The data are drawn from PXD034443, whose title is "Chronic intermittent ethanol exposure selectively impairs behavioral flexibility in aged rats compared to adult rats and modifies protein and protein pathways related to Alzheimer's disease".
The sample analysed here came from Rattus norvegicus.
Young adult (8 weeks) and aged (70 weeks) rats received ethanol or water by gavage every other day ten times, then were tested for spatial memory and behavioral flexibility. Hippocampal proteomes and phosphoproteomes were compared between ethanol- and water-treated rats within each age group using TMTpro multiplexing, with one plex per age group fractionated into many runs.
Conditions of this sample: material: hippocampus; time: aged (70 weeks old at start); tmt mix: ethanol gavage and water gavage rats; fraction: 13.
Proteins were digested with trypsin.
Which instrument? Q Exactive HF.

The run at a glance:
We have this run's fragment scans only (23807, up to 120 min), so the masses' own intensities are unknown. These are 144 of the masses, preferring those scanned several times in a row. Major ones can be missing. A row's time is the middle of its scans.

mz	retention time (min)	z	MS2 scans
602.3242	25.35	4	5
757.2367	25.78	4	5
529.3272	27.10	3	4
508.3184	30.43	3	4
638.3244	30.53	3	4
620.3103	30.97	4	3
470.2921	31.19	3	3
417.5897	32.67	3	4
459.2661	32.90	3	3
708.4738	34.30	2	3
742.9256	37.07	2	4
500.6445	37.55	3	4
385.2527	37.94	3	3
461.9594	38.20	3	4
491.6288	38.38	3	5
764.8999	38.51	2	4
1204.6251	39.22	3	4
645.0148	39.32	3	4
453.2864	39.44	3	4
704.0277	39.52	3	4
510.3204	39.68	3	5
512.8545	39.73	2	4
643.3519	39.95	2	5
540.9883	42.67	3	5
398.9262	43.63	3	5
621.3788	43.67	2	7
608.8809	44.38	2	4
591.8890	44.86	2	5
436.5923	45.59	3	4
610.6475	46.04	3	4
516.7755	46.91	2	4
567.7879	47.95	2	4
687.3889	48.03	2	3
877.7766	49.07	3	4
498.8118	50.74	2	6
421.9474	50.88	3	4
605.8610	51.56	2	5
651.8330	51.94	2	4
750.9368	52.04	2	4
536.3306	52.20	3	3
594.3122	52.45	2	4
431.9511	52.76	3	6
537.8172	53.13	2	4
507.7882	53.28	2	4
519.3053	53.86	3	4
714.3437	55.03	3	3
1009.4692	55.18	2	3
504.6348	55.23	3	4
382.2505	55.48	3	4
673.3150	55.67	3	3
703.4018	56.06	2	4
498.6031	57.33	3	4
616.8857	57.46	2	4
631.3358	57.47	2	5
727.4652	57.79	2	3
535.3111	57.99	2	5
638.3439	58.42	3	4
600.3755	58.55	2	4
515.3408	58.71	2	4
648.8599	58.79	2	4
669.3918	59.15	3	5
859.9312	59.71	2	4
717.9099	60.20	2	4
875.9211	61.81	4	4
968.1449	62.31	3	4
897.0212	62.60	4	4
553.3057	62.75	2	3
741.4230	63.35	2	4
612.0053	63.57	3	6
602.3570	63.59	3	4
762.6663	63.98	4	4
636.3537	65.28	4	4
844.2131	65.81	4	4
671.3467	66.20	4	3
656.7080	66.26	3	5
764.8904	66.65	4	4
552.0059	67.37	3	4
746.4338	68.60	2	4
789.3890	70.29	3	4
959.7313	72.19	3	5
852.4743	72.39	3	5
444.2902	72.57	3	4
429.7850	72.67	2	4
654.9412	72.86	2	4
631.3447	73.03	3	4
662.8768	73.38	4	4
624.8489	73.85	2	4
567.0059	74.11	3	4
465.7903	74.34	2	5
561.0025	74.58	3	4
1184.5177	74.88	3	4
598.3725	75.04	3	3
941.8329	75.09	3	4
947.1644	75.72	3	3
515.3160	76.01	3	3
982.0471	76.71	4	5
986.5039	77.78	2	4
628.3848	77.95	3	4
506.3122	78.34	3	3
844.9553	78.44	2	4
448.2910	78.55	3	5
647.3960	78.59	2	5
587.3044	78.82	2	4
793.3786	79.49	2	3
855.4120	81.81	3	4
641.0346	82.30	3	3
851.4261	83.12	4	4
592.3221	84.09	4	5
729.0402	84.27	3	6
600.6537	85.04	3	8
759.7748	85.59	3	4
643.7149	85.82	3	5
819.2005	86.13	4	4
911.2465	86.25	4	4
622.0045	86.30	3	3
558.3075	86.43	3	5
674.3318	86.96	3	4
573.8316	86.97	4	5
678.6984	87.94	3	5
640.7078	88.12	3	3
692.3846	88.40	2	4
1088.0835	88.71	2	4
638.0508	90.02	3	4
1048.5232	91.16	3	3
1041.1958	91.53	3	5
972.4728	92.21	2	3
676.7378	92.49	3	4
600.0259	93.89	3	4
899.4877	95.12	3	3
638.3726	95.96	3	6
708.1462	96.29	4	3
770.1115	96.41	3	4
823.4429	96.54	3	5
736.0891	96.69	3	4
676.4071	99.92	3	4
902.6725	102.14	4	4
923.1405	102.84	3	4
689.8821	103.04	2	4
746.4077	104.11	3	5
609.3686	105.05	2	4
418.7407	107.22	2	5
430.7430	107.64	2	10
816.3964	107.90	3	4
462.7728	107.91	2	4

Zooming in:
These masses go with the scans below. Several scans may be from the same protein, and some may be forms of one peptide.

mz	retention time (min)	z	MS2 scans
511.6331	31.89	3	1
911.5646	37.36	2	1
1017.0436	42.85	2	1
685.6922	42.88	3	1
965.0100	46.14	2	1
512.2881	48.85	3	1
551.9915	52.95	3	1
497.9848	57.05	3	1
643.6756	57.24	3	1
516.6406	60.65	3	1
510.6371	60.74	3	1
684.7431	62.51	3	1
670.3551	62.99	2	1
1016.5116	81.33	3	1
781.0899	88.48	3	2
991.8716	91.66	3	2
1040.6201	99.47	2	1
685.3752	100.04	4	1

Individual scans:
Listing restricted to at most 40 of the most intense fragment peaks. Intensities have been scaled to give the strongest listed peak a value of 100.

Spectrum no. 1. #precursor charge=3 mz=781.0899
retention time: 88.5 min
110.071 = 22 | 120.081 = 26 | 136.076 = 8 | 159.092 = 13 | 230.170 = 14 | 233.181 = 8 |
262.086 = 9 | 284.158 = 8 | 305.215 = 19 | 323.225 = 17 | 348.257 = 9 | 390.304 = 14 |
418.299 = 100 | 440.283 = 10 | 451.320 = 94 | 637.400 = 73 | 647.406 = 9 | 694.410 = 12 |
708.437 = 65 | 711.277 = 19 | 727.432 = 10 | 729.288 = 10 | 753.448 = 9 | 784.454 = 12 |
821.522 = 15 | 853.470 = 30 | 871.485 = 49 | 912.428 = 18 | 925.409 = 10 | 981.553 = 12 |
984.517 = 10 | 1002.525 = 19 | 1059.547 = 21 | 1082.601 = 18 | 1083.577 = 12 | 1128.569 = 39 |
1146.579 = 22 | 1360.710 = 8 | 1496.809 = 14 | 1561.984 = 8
Peak identities: {"y1+": 451.32, "y2+": 637.40, "y3+": 708.44, "y4+": 821.52, "y5+": 981.55, "y6+": 1082.60, "b1+": 418.30, "b4+": 727.43, "b5+": 784.45, "b6+": 871.49, "b7+": 1002.53, "b8+": 1059.55, "b9+": 1146.58, "b11+": 1360.71, "b6-H2O+": 853.47, "b7-H2O+": 984.52, "b9-H2O+": 1128.57, "a1+": 390.30, "int TC[+57.0215]": 262.09, "Imm-W": 159.09, "cleaved tag": 305.22}
Best match: [+304.2071]-IPPDGSMGSITC[+57.0215]IAWK[+304.2071]
Posterior probability: 0.99

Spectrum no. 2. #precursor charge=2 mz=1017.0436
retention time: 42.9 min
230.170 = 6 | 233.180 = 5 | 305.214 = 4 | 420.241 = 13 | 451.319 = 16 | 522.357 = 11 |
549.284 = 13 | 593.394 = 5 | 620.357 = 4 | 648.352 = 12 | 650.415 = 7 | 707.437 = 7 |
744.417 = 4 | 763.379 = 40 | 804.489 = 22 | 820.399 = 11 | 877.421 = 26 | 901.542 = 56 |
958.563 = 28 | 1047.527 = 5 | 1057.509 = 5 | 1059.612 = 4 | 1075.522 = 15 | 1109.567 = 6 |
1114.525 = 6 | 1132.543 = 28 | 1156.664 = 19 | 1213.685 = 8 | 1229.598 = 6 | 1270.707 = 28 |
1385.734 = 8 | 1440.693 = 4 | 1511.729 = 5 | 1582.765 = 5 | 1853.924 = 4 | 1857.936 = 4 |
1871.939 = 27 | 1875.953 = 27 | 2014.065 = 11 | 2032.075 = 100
Peak identities: {"y1+": 451.32, "y2+": 522.36, "y3+": 593.39, "y4+": 650.42, "y5+": 707.44, "y6+": 804.49, "y7+": 901.54, "y8+": 958.56, "y9+": 1059.61, "y10+": 1156.66, "y11+": 1213.69, "y12+": 1270.71, "y13+": 1385.73, "b1+": 420.24, "b2+": 549.28, "b3+": 648.35, "b4+": 763.38, "b5+": 820.40, "b6+": 877.42, "b8+": 1075.52, "b9+": 1132.54, "b10+": 1229.60, "b13+": 1440.69, "b14+": 1511.73, "b15+": 1582.77, "b8-H2O+": 1057.51, "b9-H2O+": 1114.53, "a3+": 620.36, "a8+": 1047.53, "cleaved tag": 305.21}
Best match: [+304.2071]-DEVDGGPTGPPGGAAK[+304.2071]
Posterior probability: 0.99

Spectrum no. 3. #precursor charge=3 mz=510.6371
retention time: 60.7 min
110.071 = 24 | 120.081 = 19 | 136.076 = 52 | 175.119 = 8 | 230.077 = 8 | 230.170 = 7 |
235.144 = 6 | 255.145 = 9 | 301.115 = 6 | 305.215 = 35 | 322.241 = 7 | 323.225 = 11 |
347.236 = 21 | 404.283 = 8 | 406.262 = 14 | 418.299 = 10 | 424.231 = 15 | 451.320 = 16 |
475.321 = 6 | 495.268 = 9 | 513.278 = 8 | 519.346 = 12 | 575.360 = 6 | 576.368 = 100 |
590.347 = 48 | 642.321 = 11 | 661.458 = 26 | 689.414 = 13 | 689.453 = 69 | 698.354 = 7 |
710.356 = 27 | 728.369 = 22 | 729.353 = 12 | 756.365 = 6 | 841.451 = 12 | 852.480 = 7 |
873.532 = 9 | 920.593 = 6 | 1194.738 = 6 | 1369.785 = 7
Peak identities: {"y1+": 175.12, "y5+": 513.28, "y7+": 728.37, "y8+": 841.45, "b1+": 406.26, "b2+": 519.35, "b3+": 576.37, "b4+": 689.45, "y2-NH3+": 255.15, "y4-H2O+": 424.23, "y5-H2O+": 495.27, "y7-H2O+": 710.36, "a4+": 661.46, "cleaved tag": 305.22}
Best match: [+304.2071]-TLGIISQAST[-18.0106]PR
Posterior probability: 0.50
Alternative assignments: [+304.2071]-TLGIISQAS[-18.0106]TPR (confidence 0.35); [+304.2071]-TLGIIS[-18.0106]QASTPR (confidence 0.05)

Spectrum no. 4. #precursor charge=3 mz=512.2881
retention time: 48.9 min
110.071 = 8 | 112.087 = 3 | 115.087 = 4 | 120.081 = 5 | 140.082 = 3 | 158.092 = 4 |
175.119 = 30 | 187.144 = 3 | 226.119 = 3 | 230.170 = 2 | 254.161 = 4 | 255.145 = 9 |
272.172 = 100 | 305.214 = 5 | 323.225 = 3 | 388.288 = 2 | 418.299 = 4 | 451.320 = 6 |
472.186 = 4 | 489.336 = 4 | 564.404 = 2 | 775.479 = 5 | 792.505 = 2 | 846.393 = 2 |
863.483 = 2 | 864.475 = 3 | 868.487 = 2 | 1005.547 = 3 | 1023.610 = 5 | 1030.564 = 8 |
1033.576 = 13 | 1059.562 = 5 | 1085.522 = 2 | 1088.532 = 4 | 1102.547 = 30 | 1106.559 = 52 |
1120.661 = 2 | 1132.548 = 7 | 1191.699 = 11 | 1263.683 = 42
Peak identities: {"y1+": 175.12, "y2+": 272.17, "b1+": 418.30, "b2+": 489.34, "b4+": 792.51, "b8+": 1263.68, "y1-NH3+": 158.09, "y2-H2O+": 254.16, "y2-NH3+": 255.15, "b4-NH3+": 775.48, "int PQ": 226.12, "int PQMD": 472.19, "Imm-R-NH3": 112.09, "Imm-F": 120.08, "cleaved tag": 305.21}
Best match: [+304.2071]-LAFRPQMDPR
Posterior probability: 0.99

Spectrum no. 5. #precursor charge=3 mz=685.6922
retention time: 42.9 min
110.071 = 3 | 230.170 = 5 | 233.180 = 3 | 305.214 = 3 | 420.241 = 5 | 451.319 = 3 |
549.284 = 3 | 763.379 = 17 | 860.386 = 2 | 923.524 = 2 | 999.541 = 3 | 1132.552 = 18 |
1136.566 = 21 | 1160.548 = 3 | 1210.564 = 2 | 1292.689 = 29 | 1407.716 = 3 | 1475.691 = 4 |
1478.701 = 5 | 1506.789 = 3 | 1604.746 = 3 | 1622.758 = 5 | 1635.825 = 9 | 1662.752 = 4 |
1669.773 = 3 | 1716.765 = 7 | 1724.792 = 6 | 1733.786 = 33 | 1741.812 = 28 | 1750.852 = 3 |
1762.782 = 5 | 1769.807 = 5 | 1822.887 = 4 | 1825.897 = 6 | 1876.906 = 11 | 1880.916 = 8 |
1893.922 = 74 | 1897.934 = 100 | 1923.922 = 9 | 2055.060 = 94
Peak identities: -
Best match: none found

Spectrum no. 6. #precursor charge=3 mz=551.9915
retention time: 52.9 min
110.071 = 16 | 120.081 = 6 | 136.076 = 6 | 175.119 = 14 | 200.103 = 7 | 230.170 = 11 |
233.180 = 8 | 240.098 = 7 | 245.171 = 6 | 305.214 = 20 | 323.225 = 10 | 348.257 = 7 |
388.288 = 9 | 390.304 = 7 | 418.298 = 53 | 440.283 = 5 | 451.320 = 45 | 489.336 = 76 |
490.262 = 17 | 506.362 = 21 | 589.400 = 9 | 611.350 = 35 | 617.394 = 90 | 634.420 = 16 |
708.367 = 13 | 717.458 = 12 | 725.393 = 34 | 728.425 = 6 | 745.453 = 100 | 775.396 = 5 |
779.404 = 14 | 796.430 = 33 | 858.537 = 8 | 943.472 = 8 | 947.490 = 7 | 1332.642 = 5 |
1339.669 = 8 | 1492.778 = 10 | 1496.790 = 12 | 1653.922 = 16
Peak identities: {"y1+": 451.32, "y2+": 611.35, "y3+": 725.39, "y4+": 796.43, "b1+": 418.30, "b2+": 489.34, "b3+": 617.39, "b4+": 745.45, "b5+": 858.54, "y3-NH3+": 708.37, "y4-NH3+": 779.40, "b4-NH3+": 728.43, "a1+": 390.30, "a3+": 589.40, "a4+": 717.46, "int AQ": 200.10, "cleaved tag": 305.21}
Best match: [+304.2071]-LAQQIANC[+57.0215]K[+304.2071]
Posterior probability: 0.99

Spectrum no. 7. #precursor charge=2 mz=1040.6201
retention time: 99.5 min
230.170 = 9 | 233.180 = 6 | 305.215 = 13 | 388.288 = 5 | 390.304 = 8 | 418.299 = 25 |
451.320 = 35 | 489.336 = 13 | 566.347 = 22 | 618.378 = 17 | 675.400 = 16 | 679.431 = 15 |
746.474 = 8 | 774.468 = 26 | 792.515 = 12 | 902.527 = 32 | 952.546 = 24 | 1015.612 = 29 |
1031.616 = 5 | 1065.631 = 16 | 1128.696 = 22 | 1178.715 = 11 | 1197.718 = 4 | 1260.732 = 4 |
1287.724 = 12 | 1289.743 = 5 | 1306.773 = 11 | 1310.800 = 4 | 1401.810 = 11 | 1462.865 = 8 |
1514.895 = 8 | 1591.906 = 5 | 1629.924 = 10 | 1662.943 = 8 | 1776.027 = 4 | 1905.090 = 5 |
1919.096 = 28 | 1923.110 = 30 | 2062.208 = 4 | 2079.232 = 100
Peak identities: {"y1+": 451.32, "y2+": 566.35, "y3+": 679.43, "y4+": 792.52, "y5+": 952.55, "y6+": 1065.63, "y7+": 1178.72, "y8+": 1306.77, "y10+": 1462.87, "y11+": 1591.91, "y12+": 1662.94, "b1+": 418.30, "b2+": 489.34, "b3+": 618.38, "b4+": 675.40, "b5+": 774.47, "b6+": 902.53, "b7+": 1015.61, "b8+": 1128.70, "b10+": 1401.81, "b11+": 1514.90, "b12+": 1629.92, "y8-NH3+": 1289.74, "a1+": 390.30, "a5+": 746.47, "prec-H2O++": 1031.62, "cleaved tag": 305.22}
Best match: [+304.2071]-LAEGVQLLC[+57.0215]LIDK[+304.2071]
Posterior probability: 0.99

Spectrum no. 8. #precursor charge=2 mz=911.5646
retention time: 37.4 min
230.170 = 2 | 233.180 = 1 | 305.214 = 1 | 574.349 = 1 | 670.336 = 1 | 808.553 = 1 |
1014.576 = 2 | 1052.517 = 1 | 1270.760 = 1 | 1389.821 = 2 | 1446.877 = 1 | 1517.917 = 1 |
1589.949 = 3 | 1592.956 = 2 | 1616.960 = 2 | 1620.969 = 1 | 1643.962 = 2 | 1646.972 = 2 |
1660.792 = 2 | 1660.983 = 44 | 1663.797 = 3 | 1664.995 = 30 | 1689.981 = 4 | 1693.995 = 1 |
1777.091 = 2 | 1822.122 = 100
Peak identities: {"y6+": 1014.58, "y7+": 1446.88, "b2+": 808.55, "b6+": 1270.76, "prec+": 1822.12, "cleaved tag": 305.21}
Best match: [+304.2071]-AK[+304.2071]PITETK[+304.2071] with a sodium ion in place of a proton (+21.982 Da) (unlocalised)
Posterior probability: 0.40

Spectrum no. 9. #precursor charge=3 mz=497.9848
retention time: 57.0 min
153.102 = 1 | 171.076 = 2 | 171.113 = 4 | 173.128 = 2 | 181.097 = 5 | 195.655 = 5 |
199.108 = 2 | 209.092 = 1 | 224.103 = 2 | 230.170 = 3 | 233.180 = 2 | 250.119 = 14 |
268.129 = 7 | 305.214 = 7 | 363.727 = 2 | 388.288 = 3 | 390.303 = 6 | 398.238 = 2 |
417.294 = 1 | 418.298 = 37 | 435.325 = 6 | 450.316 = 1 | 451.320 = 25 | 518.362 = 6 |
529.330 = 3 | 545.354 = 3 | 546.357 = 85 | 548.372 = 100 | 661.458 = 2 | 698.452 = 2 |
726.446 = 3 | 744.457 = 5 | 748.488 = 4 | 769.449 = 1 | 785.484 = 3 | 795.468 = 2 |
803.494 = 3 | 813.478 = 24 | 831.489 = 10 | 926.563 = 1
Peak identities: {"y1+": 451.32, "y2+": 548.37, "y3+": 661.46, "y4+": 748.49, "b1+": 418.30, "b2+": 546.36, "b4+": 744.46, "b5+": 831.49, "b2-NH3+": 529.33, "b4-H2O+": 726.45, "b5-H2O+": 813.48, "b6-H2O+": 926.56, "a1+": 390.30, "a2+": 518.36, "a5+": 803.49, "int PT-CO": 171.11, "int PT-H2O": 181.10, "int PT": 199.11, "cleaved tag": 305.21}
Best match: [+304.2071]-IQPTSLPK[+304.2071]
Posterior probability: 0.99

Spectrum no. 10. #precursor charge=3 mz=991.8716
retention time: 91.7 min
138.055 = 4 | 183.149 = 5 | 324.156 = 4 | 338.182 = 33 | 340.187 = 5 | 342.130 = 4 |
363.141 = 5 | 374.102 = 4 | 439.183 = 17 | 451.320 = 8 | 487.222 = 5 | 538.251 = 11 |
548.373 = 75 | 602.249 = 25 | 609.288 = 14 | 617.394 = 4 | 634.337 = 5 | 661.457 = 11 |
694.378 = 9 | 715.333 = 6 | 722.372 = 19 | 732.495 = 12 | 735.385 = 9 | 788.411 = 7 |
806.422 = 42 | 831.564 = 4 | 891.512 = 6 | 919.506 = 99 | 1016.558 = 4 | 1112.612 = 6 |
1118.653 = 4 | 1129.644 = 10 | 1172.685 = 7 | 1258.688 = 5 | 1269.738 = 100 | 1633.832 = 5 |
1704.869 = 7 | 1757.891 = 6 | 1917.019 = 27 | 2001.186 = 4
Peak identities: {"y1+": 451.32, "y2+": 548.37, "y3+": 661.46, "y4+": 732.50, "y5+": 831.56, "y8+": 1172.69, "y9+": 1269.74, "b3+": 634.34, "b4+": 735.39, "b5+": 806.42, "b6+": 919.51, "b7+": 1016.56, "b8+": 1129.64, "b9+": 1258.69, "b12+": 1633.83, "b13+": 1704.87, "b5-H2O+": 788.41, "a6+": 891.51, "int PPE": 324.16, "int PIE": 340.19, "int PED": 342.13, "int PPED": 439.18, "int PIEM[+15.9949]": 487.22, "int PPEDV": 538.25, "int PIEM[+15.9949]D": 602.25, "int PPEDVA": 609.29, "int PIEM[+15.9949]DL": 715.33}
Best match: [+304.2071]-EAETALPIEM[+15.9949]DLAPPEDVALPK[+304.2071]
Posterior probability: 0.99

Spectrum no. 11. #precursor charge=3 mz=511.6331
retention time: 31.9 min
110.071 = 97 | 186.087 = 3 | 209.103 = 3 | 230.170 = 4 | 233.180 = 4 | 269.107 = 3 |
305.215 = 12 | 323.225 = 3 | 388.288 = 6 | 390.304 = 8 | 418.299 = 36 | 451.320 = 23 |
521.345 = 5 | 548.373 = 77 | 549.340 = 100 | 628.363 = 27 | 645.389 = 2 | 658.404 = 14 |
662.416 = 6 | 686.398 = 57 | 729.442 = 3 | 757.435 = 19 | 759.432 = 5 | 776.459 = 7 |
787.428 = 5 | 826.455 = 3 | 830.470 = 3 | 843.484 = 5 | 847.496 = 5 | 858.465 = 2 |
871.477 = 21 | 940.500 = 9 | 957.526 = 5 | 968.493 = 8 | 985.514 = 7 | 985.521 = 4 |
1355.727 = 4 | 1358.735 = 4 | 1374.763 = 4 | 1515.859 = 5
Peak identities: {"y1+": 451.32, "y2+": 548.37, "y3+": 662.42, "y4+": 776.46, "y5+": 847.50, "b1+": 418.30, "b2+": 549.34, "b3+": 686.40, "b4+": 757.44, "b5+": 871.48, "b6+": 985.52, "y3-NH3+": 645.39, "y4-NH3+": 759.43, "y5-NH3+": 830.47, "b6-NH3+": 968.49, "a1+": 390.30, "a2+": 521.35, "a3+": 658.40, "a4+": 729.44, "a5+": 843.48, "a6+": 957.53, "int AN": 186.09, "int HA": 209.10, "int MH": 269.11, "Imm-H": 110.07, "cleaved tag": 305.22}
Best match: [+304.2071]-IMHANNPK[+304.2071]
Posterior probability: 0.99

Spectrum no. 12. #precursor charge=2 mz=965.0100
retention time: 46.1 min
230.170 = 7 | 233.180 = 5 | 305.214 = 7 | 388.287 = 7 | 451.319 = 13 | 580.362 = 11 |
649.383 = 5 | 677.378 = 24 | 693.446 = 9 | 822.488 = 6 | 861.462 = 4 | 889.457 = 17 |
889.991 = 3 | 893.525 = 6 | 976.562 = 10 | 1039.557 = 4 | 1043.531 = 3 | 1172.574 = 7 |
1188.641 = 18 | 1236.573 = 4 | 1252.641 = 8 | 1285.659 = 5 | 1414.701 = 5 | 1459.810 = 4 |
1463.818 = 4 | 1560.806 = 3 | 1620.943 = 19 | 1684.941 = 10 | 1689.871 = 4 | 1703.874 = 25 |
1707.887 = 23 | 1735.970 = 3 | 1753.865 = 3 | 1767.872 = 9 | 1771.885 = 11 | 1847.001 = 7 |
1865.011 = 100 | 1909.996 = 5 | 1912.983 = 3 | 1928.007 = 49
Peak identities: {"y1+": 451.32, "y2+": 580.36, "y3+": 693.45, "y4+": 822.49, "y5+": 893.53, "y8+": 1252.64, "y9+": 1684.94, "b3+": 677.38, "b5+": 889.46, "b8+": 1236.57, "y6-CH4SO+": 976.56, "y8-CH4SO+": 1188.64, "y9-CH4SO+": 1620.94, "y10-CH4SO+": 1735.97, "b7-CH4SO+": 1043.53, "b8-CH4SO+": 1172.57, "b9-CH4SO+": 1285.66, "b10-CH4SO+": 1414.70, "a3+": 649.38, "a5+": 861.46, "cleaved tag": 305.21}
Best match: [+42.0106]-SDK[+304.2071]PDM[+15.9949]AEIEK[+304.2071]
Posterior probability: 0.99

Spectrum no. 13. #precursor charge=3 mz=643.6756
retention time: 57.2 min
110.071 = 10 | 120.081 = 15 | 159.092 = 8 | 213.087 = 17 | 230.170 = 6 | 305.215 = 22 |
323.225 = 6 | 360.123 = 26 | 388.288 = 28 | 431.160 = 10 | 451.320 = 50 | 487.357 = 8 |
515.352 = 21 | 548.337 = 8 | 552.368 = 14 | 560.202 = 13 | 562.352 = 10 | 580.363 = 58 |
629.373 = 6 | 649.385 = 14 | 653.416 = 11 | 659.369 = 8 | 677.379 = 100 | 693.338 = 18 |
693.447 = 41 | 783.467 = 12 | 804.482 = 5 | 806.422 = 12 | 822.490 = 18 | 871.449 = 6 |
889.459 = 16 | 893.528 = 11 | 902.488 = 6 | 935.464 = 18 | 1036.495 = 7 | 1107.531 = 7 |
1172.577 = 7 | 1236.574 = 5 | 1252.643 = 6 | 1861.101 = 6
The same neutral mass as scan 12, in a different charge state, but 11 min later. Recurring here: that scan's b5+, b8+, y1+, y2+, y3+, y4+, y5+ and y8+.
Peak identities: {"y1+": 451.32, "y2+": 580.36, "y3+": 693.45, "y4+": 822.49, "y5+": 893.53, "y8+": 1252.64, "b3+": 677.38, "b5+": 889.46, "b6+": 1036.50, "b7+": 1107.53, "b8+": 1236.57, "y2-H2O+": 562.35, "y4-H2O+": 804.48, "b3-H2O+": 659.37, "b5-H2O+": 871.45, "b8-CH4SO+": 1172.58, "a3+": 649.39, "int PD": 213.09, "int PDM[+15.9949]": 360.12, "int PDM[+15.9949]A": 431.16, "int DK[+304.2071]": 548.34, "int PDM[+15.9949]AE": 560.20, "cleaved tag": 305.22}
Best match: [+42.0106]-SDK[+304.2071]PDM[+15.9949]AEIEK[+304.2071]
Posterior probability: 0.99

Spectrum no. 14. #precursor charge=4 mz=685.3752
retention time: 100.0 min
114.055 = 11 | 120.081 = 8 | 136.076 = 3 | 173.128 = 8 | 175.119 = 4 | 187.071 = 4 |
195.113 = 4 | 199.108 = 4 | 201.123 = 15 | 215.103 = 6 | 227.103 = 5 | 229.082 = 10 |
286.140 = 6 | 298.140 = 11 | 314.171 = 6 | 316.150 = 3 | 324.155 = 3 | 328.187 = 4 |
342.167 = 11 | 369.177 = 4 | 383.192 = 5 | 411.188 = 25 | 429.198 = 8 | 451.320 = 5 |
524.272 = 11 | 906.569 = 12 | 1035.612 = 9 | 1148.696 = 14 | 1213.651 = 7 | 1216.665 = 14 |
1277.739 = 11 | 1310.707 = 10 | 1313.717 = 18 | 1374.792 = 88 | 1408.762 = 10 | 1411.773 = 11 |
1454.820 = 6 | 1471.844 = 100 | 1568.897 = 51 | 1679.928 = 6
Peak identities: {"y1+": 175.12, "y5+": 906.57, "y6+": 1035.61, "y7+": 1148.70, "y8+": 1277.74, "y9+": 1374.79, "y10+": 1471.84, "y11+": 1568.90, "b1+": 114.06, "b2+": 229.08, "b3+": 342.17, "b4+": 429.20, "y10-NH3+": 1454.82, "y12-H2O+": 1679.93, "b3-H2O+": 324.16, "b4-H2O+": 411.19, "b5-H2O+": 524.27, "a3+": 314.17, "int LS-CO": 173.13, "int DA": 187.07, "int PP": 195.11, "int EP-CO": 199.11, "int LS": 201.12, "int VD": 215.10, "int EP": 227.10, "int VDA": 286.14, "int DLS-H2O": 298.14, "int DLS": 316.15, "int LVD": 328.19}
Best match: [+42.0106]-ADLSLVDALTEPPPEIEGEIK[+304.2071]R
Posterior probability: 0.99

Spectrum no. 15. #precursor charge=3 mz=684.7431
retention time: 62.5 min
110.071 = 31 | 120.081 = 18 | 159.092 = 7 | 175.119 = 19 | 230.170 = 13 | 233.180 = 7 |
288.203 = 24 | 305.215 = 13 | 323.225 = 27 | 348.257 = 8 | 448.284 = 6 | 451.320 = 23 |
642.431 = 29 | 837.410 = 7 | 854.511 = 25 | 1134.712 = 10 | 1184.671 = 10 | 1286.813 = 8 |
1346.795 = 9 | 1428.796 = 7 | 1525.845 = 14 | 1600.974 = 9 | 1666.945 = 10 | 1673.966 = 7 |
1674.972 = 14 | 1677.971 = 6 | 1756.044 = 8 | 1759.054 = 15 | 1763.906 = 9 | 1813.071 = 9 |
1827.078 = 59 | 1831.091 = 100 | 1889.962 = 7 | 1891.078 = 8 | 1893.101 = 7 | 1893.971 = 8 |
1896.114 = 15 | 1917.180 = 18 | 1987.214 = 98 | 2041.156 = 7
Peak identities: {"y1+": 175.12, "y2+": 288.20, "y5+": 642.43, "y7+": 854.51, "y8+": 1286.81, "y11+": 1600.97, "b5-CH4SO+": 1134.71, "b7-CH4SO+": 1346.80, "cleaved tag": 305.22}
Best match: [+304.2071]-M[+15.9949]NSIK[+304.2071]PDLIQLR
Posterior probability: 0.99

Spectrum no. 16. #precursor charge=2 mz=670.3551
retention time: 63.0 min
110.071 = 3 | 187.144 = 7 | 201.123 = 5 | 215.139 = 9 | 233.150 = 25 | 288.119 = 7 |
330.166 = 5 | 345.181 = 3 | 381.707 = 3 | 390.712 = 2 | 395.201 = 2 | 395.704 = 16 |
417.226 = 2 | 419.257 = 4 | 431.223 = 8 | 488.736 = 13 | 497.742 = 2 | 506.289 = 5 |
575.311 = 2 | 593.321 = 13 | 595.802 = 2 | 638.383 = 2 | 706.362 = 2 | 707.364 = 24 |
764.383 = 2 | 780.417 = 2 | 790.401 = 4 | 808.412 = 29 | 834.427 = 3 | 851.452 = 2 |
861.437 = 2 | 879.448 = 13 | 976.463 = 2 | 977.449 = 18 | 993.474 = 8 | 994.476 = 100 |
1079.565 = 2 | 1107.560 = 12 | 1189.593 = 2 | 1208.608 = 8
Peak identities: {"y2+": 233.15, "y8+": 834.43, "b1+": 419.26, "b2+": 506.29, "b3+": 593.32, "b4+": 707.36, "b5+": 808.41, "b6+": 879.45, "b7+": 994.48, "b8+": 1107.56, "b9+": 1208.61, "y2-H2O+": 215.14, "b3-H2O+": 575.31, "b5-H2O+": 790.40, "b6-H2O+": 861.44, "b7-H2O+": 976.46, "b7-NH3+": 977.45, "a5+": 780.42, "a6+": 851.45, "a8+": 1079.57, "int TAD": 288.12, "int DIT": 330.17}
Best match: [+304.2071]-NSSNTADITI
Posterior probability: 0.99

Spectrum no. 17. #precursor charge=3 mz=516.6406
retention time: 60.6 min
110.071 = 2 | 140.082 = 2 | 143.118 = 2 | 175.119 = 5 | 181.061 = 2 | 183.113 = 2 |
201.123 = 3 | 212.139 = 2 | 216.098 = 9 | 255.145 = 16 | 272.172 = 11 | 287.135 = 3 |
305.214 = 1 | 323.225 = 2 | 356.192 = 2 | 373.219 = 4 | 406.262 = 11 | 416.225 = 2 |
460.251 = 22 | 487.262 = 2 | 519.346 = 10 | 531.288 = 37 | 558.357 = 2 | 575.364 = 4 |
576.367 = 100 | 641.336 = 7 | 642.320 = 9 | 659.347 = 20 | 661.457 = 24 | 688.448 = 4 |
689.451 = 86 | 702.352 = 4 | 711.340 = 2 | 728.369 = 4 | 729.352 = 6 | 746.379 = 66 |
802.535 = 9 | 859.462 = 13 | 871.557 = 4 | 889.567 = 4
Peak identities: {"y1+": 175.12, "y2+": 272.17, "y3+": 373.22, "y4+": 460.25, "y5+": 531.29, "y6+": 659.35, "y7+": 746.38, "y8+": 859.46, "b1+": 406.26, "b2+": 519.35, "b3+": 576.37, "b4+": 689.45, "b5+": 802.54, "b6+": 889.57, "y2-NH3+": 255.15, "y3-NH3+": 356.19, "y6-H2O+": 641.34, "y6-NH3+": 642.32, "y7-H2O+": 728.37, "y7-NH3+": 729.35, "b3-H2O+": 558.36, "b6-H2O+": 871.56, "a4+": 661.46, "int IS-H2O": 183.11, "int IS": 201.12, "int SQ": 216.10, "int SQA": 287.14, "cleaved tag": 305.21}
Best match: [+304.2071]-TLGIISQASTPR
Posterior probability: 0.99

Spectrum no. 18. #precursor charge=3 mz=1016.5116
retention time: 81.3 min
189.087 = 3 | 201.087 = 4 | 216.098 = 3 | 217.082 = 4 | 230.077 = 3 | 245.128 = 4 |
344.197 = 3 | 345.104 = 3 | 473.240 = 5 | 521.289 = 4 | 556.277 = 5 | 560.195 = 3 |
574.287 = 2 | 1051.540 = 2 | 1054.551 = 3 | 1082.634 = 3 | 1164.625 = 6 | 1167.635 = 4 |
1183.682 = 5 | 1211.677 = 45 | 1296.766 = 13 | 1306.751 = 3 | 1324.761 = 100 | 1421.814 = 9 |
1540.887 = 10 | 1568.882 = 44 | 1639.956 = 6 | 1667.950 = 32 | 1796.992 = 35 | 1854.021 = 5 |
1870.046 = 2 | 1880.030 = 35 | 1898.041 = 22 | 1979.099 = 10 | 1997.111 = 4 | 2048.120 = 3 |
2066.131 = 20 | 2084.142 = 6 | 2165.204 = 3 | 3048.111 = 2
Peak identities: {"b2+": 521.29, "b4+": 1082.63, "b5+": 1211.68, "b6+": 1324.76, "b7+": 1421.81, "b8+": 1568.88, "b9+": 1667.95, "b10+": 1796.99, "b11+": 1898.04, "b12+": 1997.11, "b13+": 2084.14, "y2-H2O+": 201.09, "b6-H2O+": 1306.75, "b11-H2O+": 1880.03, "b12-H2O+": 1979.10, "b13-H2O+": 2066.13, "b14-H2O+": 2165.20, "a5+": 1183.68, "a6+": 1296.77, "a8+": 1540.89, "a9+": 1639.96, "a11+": 1870.05, "int TS": 189.09, "int NT": 216.10, "int SE": 217.08, "int ND": 230.08, "int PF": 245.13, "int PFV": 344.20, "int NDD": 345.10, "int PFVE": 473.24, "int PFVET": 574.29}
Best match: [+304.2071]-TDK[+304.2071]EEIPFVETVSVNDDNTSEA
Posterior probability: 0.99

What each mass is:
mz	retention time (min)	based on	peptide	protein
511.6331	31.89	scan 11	[+304.2071]-IMHANNPK[+304.2071]	Selenoo
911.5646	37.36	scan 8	[+304.2071]-AK[+304.2071]PITETK[+304.2071], carrying a sodium ion in place of a proton (+21.982 Da) at an undetermined site (only a guess)	a variant or close relative of Map4, if the peptide is right
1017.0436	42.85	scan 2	[+304.2071]-DEVDGGPTGPPGGAAK[+304.2071]	Tmem30a
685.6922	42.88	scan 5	unknown	-
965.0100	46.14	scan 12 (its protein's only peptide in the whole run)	[+42.0106]-SDK[+304.2071]PDM[+15.9949]AEIEK[+304.2071]	Tmsb4x (rests on one peptide)
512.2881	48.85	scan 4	[+304.2071]-LAFRPQMDPR	Selenoo
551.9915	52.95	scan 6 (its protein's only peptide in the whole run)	[+304.2071]-LAQQIANC[+57.0215]K[+304.2071]	Mid1 (rests on one peptide)
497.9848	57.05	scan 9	[+304.2071]-IQPTSLPK[+304.2071]	Map4
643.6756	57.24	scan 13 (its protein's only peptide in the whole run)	[+42.0106]-SDK[+304.2071]PDM[+15.9949]AEIEK[+304.2071]	Tmsb4x (rests on one peptide)
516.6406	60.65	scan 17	[+304.2071]-TLGIISQASTPR	Dmtn
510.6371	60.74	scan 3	[+304.2071]-TLGIISQAST[-18.0106]PR (site uncertain)	Dmtn
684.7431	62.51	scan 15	[+304.2071]-M[+15.9949]NSIK[+304.2071]PDLIQLR	Pik3r1 (or a close relative)
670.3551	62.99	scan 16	[+304.2071]-NSSNTADITI	Tmem30a
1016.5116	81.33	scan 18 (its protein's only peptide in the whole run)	[+304.2071]-TDK[+304.2071]EEIPFVETVSVNDDNTSEA	Nrip3 (rests on one peptide)
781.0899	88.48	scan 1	[+304.2071]-IPPDGSMGSITC[+57.0215]IAWK[+304.2071]	Wdr11
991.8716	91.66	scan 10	[+304.2071]-EAETALPIEM[+15.9949]DLAPPEDVALPK[+304.2071]	Map4
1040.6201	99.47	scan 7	[+304.2071]-LAEGVQLLC[+57.0215]LIDK[+304.2071]	Wdr11
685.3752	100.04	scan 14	[+42.0106]-ADLSLVDALTEPPPEIEGEIK[+304.2071]R	Map4

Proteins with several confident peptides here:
- Scans 1 and 7: 2 peptides of WD repeat domain 11 (Wdr11, A0A8I6ACB1). These scans cover residues 704-719 and 1063-1075 of its 1224 residues.
- Scans 2 and 16: 2 peptides of Cell cycle control protein 50A (Tmem30a, Q6AY41). These scans cover residues 9-24 and 319-328 of its 328 residues.
- Scans 4 and 11: 2 peptides of Selenoprotein O (Selenoo, B2GVA1). These scans cover residues 492-501 and 586-593 of its 666 residues.
- Scans 9, 10 and 14: 3 peptides of Microtubule-associated protein 4 (Map4, Q5M7W5). These scans cover residues 2-23, 354-375 and 691-698 of its 1057 residues. Scan 8 may belong here too.